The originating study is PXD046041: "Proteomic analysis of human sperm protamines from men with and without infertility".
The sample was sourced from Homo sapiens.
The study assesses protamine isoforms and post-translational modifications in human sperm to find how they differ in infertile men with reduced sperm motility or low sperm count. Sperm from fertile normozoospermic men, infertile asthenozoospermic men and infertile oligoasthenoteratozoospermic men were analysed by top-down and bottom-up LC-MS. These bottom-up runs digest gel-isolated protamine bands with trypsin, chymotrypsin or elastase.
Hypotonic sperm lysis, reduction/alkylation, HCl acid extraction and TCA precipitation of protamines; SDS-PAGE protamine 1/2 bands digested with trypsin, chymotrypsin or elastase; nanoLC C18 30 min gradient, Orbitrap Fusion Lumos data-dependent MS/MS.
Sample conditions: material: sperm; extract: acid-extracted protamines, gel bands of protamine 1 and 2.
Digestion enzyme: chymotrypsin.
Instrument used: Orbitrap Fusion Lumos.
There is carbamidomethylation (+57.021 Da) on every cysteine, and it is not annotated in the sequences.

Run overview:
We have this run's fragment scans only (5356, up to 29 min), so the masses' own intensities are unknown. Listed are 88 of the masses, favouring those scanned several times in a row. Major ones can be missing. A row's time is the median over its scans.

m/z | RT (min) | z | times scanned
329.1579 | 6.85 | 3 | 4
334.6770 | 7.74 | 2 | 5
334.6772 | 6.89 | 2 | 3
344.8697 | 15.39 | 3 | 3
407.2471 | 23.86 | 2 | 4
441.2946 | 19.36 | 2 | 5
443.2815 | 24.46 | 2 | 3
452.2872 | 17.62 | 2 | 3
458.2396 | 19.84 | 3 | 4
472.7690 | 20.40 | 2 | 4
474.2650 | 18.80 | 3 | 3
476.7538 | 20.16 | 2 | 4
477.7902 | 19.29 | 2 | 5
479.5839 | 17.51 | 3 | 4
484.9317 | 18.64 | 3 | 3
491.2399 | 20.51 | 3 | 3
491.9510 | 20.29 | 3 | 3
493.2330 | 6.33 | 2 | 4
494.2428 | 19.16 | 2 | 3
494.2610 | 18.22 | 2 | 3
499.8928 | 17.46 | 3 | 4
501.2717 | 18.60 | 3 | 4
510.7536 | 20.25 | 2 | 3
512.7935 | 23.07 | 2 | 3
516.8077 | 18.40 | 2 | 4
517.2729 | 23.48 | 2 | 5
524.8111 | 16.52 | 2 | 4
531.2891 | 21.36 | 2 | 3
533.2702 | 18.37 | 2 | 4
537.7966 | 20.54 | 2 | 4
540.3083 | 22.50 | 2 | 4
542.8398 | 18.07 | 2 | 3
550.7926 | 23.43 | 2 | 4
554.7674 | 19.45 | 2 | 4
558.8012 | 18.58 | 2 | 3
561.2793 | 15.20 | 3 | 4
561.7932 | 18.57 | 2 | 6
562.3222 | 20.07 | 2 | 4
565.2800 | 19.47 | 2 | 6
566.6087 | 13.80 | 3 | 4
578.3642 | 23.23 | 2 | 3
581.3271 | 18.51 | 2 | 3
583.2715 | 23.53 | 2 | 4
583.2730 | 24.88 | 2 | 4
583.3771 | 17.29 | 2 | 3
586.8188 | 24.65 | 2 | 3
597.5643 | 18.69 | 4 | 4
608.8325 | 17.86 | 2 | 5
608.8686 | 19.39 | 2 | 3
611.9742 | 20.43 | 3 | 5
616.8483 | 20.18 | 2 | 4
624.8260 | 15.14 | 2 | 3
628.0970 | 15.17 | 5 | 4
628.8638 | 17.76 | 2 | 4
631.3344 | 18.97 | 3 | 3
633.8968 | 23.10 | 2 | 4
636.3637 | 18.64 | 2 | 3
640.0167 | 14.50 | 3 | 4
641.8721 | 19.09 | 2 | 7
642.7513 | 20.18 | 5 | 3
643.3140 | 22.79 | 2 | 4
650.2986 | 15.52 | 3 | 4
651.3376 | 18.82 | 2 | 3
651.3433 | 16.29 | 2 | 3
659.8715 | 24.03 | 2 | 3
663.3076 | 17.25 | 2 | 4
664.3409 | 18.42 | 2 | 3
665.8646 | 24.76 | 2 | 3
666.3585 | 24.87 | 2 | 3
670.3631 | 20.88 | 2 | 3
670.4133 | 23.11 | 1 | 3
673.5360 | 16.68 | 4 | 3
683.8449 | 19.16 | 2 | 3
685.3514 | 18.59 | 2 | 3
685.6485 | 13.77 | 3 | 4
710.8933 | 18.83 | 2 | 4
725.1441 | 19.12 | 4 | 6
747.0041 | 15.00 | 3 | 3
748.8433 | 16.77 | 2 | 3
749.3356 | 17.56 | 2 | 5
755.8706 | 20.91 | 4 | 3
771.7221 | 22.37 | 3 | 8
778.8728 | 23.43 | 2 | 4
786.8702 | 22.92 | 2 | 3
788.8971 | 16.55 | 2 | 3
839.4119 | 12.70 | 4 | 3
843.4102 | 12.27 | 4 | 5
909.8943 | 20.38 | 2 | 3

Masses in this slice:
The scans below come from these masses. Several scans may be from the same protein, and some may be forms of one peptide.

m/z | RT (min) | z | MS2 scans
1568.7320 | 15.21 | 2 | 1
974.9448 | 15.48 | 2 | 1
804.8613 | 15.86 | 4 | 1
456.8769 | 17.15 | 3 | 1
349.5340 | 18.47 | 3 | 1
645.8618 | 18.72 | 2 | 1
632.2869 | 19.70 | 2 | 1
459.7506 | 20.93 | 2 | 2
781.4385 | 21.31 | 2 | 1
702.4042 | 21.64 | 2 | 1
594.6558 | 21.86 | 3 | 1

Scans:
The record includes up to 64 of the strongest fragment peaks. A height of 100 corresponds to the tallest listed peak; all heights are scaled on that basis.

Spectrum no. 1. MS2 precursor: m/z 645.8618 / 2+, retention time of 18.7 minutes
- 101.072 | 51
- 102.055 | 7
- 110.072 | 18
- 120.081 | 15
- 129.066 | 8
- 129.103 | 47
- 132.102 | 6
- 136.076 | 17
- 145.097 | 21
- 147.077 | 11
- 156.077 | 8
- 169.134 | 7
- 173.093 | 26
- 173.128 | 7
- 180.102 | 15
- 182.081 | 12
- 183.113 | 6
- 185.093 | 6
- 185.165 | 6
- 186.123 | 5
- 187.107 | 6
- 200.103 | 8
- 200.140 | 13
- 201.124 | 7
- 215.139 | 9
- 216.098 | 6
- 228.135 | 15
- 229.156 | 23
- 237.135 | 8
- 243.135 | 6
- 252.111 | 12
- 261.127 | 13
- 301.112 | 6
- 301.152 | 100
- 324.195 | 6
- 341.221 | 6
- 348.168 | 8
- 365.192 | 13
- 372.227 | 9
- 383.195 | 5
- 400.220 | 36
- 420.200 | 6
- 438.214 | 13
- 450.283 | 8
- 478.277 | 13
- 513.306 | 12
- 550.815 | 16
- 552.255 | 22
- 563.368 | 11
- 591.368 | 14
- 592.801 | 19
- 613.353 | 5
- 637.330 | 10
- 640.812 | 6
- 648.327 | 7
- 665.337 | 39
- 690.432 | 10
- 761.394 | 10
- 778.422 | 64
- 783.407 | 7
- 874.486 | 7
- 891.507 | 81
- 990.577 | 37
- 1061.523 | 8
Peptide matches:
1) TAQVIILNHPGQ	99%
Protein: Elongation factor 1-alpha 1 (EEF1A1, P68104) (or a close relative)
Peak annotations:
147.077 y1
438.214 y4
552.255 y5
665.337 y6
778.422 y7
891.507 y8
173.093 b2
301.152 b3
400.220 b4
513.306 b5
990.577 b9
129.066 y1-H2O
420.200 y4-H2O
761.394 y7-NH3
874.486 y8-NH3
383.195 b4-NH3
145.097 a2
372.227 a4
200.103 int AQ
200.140 int QV-CO
228.135 int QV
252.111 int NH
341.221 int QVI
365.192 int LNH
478.277 int ILNH
101.072 imm Q
110.072 imm H

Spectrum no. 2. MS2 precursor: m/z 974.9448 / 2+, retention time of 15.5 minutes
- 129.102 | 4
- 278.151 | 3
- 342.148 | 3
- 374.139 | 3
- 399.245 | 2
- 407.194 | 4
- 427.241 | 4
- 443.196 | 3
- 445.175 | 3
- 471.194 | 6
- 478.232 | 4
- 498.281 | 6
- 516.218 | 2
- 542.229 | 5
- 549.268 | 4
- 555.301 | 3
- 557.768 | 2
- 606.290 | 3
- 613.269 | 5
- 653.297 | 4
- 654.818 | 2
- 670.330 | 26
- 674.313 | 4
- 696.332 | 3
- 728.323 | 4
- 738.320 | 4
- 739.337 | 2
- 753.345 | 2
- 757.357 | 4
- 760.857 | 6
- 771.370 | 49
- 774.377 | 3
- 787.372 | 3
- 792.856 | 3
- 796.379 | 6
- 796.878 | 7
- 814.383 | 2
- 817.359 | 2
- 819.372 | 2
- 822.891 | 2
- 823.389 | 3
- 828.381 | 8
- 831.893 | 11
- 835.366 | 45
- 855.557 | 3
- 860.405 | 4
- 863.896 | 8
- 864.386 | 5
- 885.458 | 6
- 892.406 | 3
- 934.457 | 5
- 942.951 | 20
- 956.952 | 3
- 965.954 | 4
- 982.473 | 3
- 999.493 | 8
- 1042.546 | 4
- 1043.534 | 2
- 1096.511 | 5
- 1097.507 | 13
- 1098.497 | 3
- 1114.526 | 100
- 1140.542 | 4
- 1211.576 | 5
Peptide matches:
1) RGNVAGDSKNDPPM[Oxidation]EAAGF	99%
Protein: Elongation factor 1-alpha 1 (EEF1A1, P68104) (or a close relative)
Peak annotations:
738.320 y7
835.366 y8
427.241 b4
498.281 b5
555.301 b6
670.330 b7
757.357 b8
885.458 b9
999.493 b10
1114.526 b11
557.768 b11 2+
1211.576 b12
606.290 b12 2+
654.818 b13 2+
728.323 b14 2+
792.856 b15 2+
828.381 b16 2+
863.896 b17 2+
892.406 b18 2+
674.313 y7-CH4SO
771.370 y8-CH4SO
817.359 y8-H2O
653.297 b7-NH3
739.337 b8-H2O
982.473 b10-NH3
1096.511 b11-H2O
1097.507 b11-NH3
819.372 b16-H2O 2+
399.245 a4
942.951 precursor-CH4SO 2+
965.954 precursor-H2O 2+
342.148 int PPM[Oxidation]
374.139 int PM[Oxidation]E
445.175 int PM[Oxidation]EA
471.194 int PPM[Oxidation]E
542.229 int PPM[Oxidation]EA
613.269 int PPM[Oxidation]EAA

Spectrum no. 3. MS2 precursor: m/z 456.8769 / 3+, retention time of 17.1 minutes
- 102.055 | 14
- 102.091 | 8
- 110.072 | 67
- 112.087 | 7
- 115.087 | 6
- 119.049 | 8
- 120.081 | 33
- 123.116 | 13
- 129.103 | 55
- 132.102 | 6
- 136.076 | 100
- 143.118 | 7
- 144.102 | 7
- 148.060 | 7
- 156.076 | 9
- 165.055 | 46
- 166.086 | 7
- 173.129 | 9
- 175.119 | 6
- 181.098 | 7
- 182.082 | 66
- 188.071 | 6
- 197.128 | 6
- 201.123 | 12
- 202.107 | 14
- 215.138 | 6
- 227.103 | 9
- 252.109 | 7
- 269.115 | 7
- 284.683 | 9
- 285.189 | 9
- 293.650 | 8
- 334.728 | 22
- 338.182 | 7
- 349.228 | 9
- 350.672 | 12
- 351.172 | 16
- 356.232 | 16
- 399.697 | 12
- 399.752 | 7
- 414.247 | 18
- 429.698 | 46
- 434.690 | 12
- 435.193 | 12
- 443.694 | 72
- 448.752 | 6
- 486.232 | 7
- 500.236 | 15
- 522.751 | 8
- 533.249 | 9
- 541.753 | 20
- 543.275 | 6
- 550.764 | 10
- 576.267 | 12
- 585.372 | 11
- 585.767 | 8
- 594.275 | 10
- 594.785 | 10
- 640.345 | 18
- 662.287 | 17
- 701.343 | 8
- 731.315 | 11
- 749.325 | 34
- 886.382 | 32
Peptide matches:
1) NRDFESHITSY	99%
Protein: Eukaryotic translation initiation factor 3 subunit C-like protein (EIF3CL, B5ME19) (or a close relative)
Peak annotations:
182.082 y1
269.115 y2
533.249 b4
662.287 b5
749.325 b6
886.382 b7
443.694 b7 2+
500.236 b8 2+
550.764 b9 2+
594.275 b10 2+
731.315 b6-H2O
434.690 b7-H2O 2+
541.753 b9-H2O 2+
585.767 b10-NH3 2+
197.128 int IT-H2O
215.138 int IT
338.182 int SHI
102.055 imm E
110.072 imm H
112.087 imm R-NH3
120.081 imm F
136.076 imm Y
435.193 b7-H2O 2+ iso1

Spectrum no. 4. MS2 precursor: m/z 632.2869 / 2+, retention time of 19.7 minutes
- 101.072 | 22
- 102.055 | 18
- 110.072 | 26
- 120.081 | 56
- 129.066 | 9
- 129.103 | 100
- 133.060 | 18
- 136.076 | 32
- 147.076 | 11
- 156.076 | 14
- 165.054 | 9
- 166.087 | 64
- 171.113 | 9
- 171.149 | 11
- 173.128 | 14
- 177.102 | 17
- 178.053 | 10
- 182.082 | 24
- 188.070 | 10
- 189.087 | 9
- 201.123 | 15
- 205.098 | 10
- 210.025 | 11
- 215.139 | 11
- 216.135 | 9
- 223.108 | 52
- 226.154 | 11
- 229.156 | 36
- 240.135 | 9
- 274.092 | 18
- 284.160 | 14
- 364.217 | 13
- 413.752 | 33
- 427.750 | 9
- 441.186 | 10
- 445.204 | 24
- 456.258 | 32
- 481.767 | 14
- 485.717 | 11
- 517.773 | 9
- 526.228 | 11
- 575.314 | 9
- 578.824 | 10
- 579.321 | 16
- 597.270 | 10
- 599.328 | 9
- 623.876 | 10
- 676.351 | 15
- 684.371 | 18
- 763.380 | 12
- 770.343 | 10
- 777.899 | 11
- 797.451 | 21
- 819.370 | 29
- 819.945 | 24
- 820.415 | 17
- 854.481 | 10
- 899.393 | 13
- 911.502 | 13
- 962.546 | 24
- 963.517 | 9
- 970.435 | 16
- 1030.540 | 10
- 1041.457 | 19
Peptide matches:
1) SKNDPPMEAAGF	99%
Protein: Elongation factor 1-alpha 1 (EEF1A1, P68104) (or a close relative)
Peak annotations:
166.087 y1
223.108 y2
819.370 y8
216.135 b2
445.204 b4
770.343 b7
899.393 b8
970.435 b9
485.717 b9 2+
1041.457 b10
205.098 y2-H2O
441.186 b8-H2O 2+
597.270 int PPMEAA
102.055 imm E
120.081 imm F

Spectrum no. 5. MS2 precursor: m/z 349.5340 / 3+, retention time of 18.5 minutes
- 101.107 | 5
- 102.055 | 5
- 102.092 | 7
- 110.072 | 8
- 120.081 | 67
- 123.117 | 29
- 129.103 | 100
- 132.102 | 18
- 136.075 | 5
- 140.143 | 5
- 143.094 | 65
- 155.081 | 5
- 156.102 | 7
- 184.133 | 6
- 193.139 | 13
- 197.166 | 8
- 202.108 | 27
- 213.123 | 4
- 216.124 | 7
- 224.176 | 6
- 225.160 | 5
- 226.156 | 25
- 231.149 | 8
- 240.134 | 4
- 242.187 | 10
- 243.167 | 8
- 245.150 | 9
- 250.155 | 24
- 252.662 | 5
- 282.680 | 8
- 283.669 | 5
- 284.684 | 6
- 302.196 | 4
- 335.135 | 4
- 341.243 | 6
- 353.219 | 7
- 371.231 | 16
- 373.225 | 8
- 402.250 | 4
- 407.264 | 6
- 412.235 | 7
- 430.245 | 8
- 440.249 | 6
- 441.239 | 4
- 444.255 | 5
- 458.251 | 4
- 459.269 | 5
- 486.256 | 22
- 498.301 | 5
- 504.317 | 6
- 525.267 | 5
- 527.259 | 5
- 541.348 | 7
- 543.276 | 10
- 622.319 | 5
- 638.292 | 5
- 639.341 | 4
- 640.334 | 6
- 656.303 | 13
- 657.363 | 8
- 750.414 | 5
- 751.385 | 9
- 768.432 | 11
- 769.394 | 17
Peptide matches:
1) KLEDGPKFL	99%
Protein: Elongation factor 1-alpha 1 (EEF1A1, P68104) (or a close relative)
Peak annotations:
132.102 y1
407.264 y3
504.317 y4
252.662 y4 2+
242.187 b2
371.231 b3
486.256 b4
543.276 b5
640.334 b6
768.432 b7
458.251 b8 2+
224.176 b2-H2O
225.160 b2-NH3
353.219 b3-H2O
525.267 b5-H2O
622.319 b6-H2O
750.414 b7-H2O
751.385 b7-NH3
101.107 a1
373.225 int PKF
430.245 int GPKF
102.055 imm E
120.081 imm F

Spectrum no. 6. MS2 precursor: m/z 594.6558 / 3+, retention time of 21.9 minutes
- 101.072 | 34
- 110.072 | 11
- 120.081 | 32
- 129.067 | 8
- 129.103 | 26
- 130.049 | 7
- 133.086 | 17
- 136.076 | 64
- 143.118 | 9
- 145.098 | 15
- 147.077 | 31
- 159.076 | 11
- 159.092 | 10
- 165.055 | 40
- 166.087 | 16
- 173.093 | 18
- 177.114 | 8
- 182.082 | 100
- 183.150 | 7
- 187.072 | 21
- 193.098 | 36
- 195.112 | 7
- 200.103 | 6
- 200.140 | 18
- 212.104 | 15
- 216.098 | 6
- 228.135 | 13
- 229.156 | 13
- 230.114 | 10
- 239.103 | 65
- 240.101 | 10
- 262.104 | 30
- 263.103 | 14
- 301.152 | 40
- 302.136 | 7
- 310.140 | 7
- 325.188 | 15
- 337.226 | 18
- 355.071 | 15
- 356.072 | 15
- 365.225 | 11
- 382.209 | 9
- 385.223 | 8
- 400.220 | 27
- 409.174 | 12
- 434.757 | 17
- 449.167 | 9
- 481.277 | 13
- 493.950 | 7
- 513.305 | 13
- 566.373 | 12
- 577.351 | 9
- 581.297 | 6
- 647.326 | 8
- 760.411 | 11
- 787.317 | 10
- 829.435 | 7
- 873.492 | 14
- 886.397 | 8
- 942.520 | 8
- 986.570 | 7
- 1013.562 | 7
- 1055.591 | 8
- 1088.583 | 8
Relative to scan 1, the neutral mass is about 491.24 Da heavier. Recurring here: that scan's b2, b3, b4 and b5.
Peptide matches:
1) TAQVIILNHPGQISAGY	90%
Protein: Elongation factor 1-alpha 1 (EEF1A1, P68104) (or a close relative)
Peak annotations:
182.082 y1
239.103 y2
310.140 y3
173.093 b2
301.152 b3
400.220 b4
513.305 b5
382.209 b4-H2O
145.098 a2
216.098 int SAG
101.072 imm Q
110.072 imm H
136.076 imm Y

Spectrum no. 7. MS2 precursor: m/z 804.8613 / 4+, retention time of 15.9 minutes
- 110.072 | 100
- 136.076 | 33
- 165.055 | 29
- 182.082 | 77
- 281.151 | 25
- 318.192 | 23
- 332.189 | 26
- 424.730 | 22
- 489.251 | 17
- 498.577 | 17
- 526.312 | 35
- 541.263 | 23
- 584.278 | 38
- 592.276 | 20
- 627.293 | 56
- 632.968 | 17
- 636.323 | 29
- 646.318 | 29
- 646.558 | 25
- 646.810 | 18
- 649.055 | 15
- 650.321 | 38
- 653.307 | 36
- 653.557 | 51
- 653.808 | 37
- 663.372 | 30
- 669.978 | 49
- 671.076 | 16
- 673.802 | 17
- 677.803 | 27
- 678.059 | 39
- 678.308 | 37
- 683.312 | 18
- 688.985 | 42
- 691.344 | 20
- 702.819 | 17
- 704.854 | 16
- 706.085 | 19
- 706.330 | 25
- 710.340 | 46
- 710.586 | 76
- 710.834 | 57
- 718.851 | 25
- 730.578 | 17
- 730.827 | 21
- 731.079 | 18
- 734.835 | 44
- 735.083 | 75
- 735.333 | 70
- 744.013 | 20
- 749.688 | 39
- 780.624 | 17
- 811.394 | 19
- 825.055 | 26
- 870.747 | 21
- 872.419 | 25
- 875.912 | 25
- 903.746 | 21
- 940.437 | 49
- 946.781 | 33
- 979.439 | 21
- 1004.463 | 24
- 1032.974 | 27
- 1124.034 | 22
Peptide matches:
1) RQQLHGQEQGHHGQEEQGLS[Phospho]PEHVEVY	99%
Protein: Protamine-2 (PRM2, P04554)
Peak annotations:
182.082 y1
281.151 y2
646.318 y5
872.419 y7
526.312 b4
663.372 b5
332.189 b5 2+
424.730 b7 2+
489.251 b8 2+
650.321 b11 2+
718.851 b12 2+
498.577 b13 3+
811.394 b14 2+
541.263 b14 3+
875.912 b15 2+
584.278 b15 3+
940.437 b16 2+
627.293 b16 3+
1004.463 b17 2+
669.978 b17 3+
1032.974 b18 2+
688.985 b18 3+
979.439 b25 3+
710.340 b12-NH3 2+
1124.034 b20-H3PO4 2+
592.276 int PEHVE
691.344 int PEHVEV
110.072 imm H
136.076 imm Y

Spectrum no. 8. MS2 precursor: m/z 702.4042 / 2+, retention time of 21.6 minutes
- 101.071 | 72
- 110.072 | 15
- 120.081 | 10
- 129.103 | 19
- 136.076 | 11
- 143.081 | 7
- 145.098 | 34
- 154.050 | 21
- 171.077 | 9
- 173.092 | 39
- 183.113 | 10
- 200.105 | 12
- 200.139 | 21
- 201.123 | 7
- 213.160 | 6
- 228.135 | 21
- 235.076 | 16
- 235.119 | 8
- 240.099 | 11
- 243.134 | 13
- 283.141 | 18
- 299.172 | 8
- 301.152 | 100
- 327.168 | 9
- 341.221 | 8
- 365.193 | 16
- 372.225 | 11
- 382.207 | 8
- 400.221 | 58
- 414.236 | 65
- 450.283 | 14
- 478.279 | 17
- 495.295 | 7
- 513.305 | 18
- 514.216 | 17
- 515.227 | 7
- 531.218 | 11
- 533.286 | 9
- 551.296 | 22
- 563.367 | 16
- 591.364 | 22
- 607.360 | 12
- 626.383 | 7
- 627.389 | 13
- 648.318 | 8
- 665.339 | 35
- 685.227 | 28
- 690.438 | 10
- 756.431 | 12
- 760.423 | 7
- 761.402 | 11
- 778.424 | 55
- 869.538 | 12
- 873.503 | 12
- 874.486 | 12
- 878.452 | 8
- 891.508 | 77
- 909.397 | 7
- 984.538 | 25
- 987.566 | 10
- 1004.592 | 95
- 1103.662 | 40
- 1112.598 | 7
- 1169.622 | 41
Compared with scan 1, the neutral mass is about 113.08 Da heavier. The peaks in common include scan 1's b2, b3, b4 and b5. Shifted by that mass: scan 1's y4 to 551.296 (y5 here), y5 to 665.339 (y6 here), y6 to 778.424 (y7 here), y7 to 891.508 (y8 here), y8 to 1004.592 (y9 here).
Peptide matches:
1) TAQVIILNHPGQI	99%
Protein: Elongation factor 1-alpha 1 (EEF1A1, P68104) (or a close relative)
Peak annotations:
414.236 y4
551.296 y5
665.339 y6
778.424 y7
891.508 y8
1004.592 y9
1103.662 y10
173.092 b2
301.152 b3
400.221 b4
513.305 b5
626.383 b6
243.134 y2-NH3
299.172 y3-H2O
648.318 y6-NH3
761.402 y7-NH3
874.486 y8-NH3
987.566 y9-NH3
283.141 b3-H2O
382.207 b4-H2O
495.295 b5-H2O
145.098 a2
372.225 a4
200.105 int AQ
200.139 int QV-CO
213.160 int VI
228.135 int QV
235.119 int HP
341.221 int QVI
365.193 int LNH
478.279 int ILNH
101.071 imm Q
110.072 imm H

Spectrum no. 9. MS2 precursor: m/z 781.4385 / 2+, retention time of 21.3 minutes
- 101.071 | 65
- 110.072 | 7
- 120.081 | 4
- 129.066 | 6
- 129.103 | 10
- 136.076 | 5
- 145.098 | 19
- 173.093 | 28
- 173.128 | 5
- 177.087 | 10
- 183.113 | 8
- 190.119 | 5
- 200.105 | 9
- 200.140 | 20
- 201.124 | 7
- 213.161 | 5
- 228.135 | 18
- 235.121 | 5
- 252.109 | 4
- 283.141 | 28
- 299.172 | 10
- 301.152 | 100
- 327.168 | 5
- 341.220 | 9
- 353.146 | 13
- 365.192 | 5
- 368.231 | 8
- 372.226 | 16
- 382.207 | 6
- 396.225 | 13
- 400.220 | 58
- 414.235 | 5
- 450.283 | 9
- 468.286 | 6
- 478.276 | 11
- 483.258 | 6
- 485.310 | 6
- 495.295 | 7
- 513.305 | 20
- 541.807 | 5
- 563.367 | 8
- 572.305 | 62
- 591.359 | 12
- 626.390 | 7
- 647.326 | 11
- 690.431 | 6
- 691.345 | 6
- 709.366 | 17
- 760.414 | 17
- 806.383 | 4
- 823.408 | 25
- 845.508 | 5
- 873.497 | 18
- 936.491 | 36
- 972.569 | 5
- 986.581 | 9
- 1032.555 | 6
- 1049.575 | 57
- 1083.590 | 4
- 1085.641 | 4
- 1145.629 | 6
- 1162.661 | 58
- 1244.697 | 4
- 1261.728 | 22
Against scan 8, the neutral mass is about 158.07 Da heavier. Recurring here: that scan's b2, b3, b4, b5 and b6. Moved by the same mass: scan 8's y4 to 572.305 (y6 here), y5 to 709.366 (y7 here), y6 to 823.408 (y8 here), y7 to 936.491 (y9 here), y8 to 1049.575 (y10 here).
Peptide matches:
1) TAQVIILNHPGQISA	99%
Protein: Elongation factor 1-alpha 1 (EEF1A1, P68104) (or a close relative)
Peak annotations:
177.087 y2
572.305 y6
709.366 y7
823.408 y8
936.491 y9
1049.575 y10
1162.661 y11
1261.728 y12
173.093 b2
301.152 b3
400.220 b4
513.305 b5
626.390 b6
806.383 y8-NH3
1032.555 y10-NH3
1145.629 y11-NH3
1244.697 y12-NH3
283.141 b3-H2O
382.207 b4-H2O
495.295 b5-H2O
972.569 b9-H2O
145.098 a2
372.226 a4
485.310 a5
173.128 int IS-CO
183.113 int IS-H2O
200.105 int AQ
200.140 int QV-CO
201.124 int IS
213.161 int VI
228.135 int QV
235.121 int HP
252.109 int NH
299.172 int AQV
341.220 int QVI
365.192 int LNH
396.225 int PGQI
478.276 int ILNH
483.258 int PGQIS
101.071 imm Q
110.072 imm H

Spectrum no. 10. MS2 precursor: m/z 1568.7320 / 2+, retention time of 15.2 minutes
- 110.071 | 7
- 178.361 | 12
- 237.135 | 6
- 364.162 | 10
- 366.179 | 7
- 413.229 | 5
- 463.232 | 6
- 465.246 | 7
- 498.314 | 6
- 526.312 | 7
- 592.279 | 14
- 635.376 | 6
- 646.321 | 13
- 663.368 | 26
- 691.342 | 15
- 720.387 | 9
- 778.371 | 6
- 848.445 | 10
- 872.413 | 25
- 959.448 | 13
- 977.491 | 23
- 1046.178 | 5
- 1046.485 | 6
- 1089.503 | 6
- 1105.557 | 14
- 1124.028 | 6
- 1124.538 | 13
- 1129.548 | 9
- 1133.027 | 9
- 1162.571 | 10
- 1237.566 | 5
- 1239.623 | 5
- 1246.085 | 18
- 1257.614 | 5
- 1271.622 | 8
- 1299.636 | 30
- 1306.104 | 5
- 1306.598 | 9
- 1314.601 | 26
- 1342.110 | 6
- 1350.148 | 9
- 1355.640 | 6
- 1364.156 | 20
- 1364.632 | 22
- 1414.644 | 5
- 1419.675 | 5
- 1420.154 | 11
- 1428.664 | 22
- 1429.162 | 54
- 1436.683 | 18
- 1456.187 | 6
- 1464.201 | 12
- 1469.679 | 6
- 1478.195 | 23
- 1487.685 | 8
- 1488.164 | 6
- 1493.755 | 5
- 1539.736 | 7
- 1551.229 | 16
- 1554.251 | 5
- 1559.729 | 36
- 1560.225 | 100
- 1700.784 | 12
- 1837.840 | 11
Compared with scan 7, this peptide measures about 79.97 Da lighter. Shared peaks include that scan's b4, b5, y5 and y7.
Peptide matches:
1) RQQLHGQEQGHHGQEEQGLSPEHVEVY	99%
Protein: Protamine-2 (PRM2, P04554)
Peak annotations:
646.321 y5
872.413 y7
959.448 y8
1129.548 y10
1257.614 y11
1700.784 y15
1837.840 y16
1237.566 y22 2+
1306.104 y23 2+
413.229 b3
526.312 b4
663.368 b5
720.387 b6
848.445 b7
977.491 b8
1105.557 b9
1162.571 b10
1299.636 b11
1436.683 b12
1089.503 b19 2+
1133.027 b20 2+
1246.085 b22 2+
1314.601 b23 2+
1364.156 b24 2+
1428.664 b25 2+
1478.195 b26 2+
1239.623 y11-H2O
1419.675 b12-NH3
1124.028 b20-H2O 2+
1124.538 b20-NH3 2+
1355.640 b24-NH3 2+
1420.154 b25-NH3 2+
1469.679 b26-NH3 2+
498.314 a4
635.376 a5
1559.729 precursor-H2O 2+
1560.225 precursor-NH3 2+
237.135 int HV
364.162 int PEH
366.179 int EHV
463.232 int PEHV
465.246 int HVEV
691.342 int PEHVEV
110.071 imm H
1306.598 y23 2+ iso1
1429.162 b25 2+ iso1

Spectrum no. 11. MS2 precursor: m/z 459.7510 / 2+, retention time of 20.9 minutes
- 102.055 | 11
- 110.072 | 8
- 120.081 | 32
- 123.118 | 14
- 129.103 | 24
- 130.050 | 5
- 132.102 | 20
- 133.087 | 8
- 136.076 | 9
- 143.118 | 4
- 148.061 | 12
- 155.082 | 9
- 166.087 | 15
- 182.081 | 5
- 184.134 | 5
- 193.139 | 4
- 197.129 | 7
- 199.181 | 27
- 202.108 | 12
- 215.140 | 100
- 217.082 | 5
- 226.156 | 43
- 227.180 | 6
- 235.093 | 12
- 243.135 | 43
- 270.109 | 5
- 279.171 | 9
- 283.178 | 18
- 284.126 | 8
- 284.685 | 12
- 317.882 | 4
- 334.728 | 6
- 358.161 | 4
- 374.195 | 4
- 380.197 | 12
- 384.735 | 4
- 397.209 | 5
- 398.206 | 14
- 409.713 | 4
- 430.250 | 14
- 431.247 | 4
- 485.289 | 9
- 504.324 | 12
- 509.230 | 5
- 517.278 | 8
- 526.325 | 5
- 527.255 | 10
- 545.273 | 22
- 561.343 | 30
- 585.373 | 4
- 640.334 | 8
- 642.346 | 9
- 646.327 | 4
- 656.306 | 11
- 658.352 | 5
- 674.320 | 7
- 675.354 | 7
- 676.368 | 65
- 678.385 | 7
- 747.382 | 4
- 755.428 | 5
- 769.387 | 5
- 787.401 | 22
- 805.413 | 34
Against scan 5, this peptide measures about 128.09 Da lighter. Recurring here: scan 5's y1 and y4. Moved by the same mass: that scan's b3 to 243.135 (b2 here), b4 to 358.161 (b3 here), b7 to 640.334 (b6 here), y3 to 279.171 (y2 here).
Peptide matches:
1) LEDGPKFL	99%
Protein: Elongation factor 1-alpha 1 (EEF1A1, P68104) (or a close relative)
Peak annotations:
132.102 y1
279.171 y2
504.324 y4
561.343 y5
676.368 y6
805.413 y7
243.135 b2
358.161 b3
640.334 b6
787.401 b7
658.352 y6-H2O
769.387 b7-H2O
215.140 a2
155.082 int GP
226.156 int PK
270.109 int DGP
283.178 int GPK
398.206 int DGPK
102.055 imm E
120.081 imm F

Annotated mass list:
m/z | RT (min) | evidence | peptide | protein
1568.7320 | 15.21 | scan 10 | RQQLHGQEQGHHGQEEQGLSPEHVEVY | PRM2
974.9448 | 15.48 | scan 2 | RGNVAGDSKNDPPM[Oxidation]EAAGF | EEF1A1 (or a close relative)
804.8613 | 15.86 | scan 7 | RQQLHGQEQGHHGQEEQGLS[Phospho]PEHVEVY | PRM2
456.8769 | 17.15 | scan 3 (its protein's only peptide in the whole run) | NRDFESHITSY | EIF3CL (or a close relative) (rests on one peptide)
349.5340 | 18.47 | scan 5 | KLEDGPKFL | EEF1A1 (or a close relative)
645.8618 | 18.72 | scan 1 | TAQVIILNHPGQ | EEF1A1 (or a close relative)
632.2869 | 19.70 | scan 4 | SKNDPPMEAAGF | EEF1A1 (or a close relative)
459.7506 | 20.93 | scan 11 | LEDGPKFL | EEF1A1 (or a close relative)
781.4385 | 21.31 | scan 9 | TAQVIILNHPGQISA | EEF1A1 (or a close relative)
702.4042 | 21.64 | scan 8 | TAQVIILNHPGQI | EEF1A1 (or a close relative)
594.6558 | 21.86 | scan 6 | TAQVIILNHPGQISAGY | EEF1A1 (or a close relative)

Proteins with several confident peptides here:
- Scans 1, 2, 4, 5, 6, 8, 9 and 11: 8 peptides of Elongation factor 1-alpha 1 (EEF1A1, P68104). These scans cover residues 322-357 and 386-394 of its 462 residues. Each could also come from a close relative.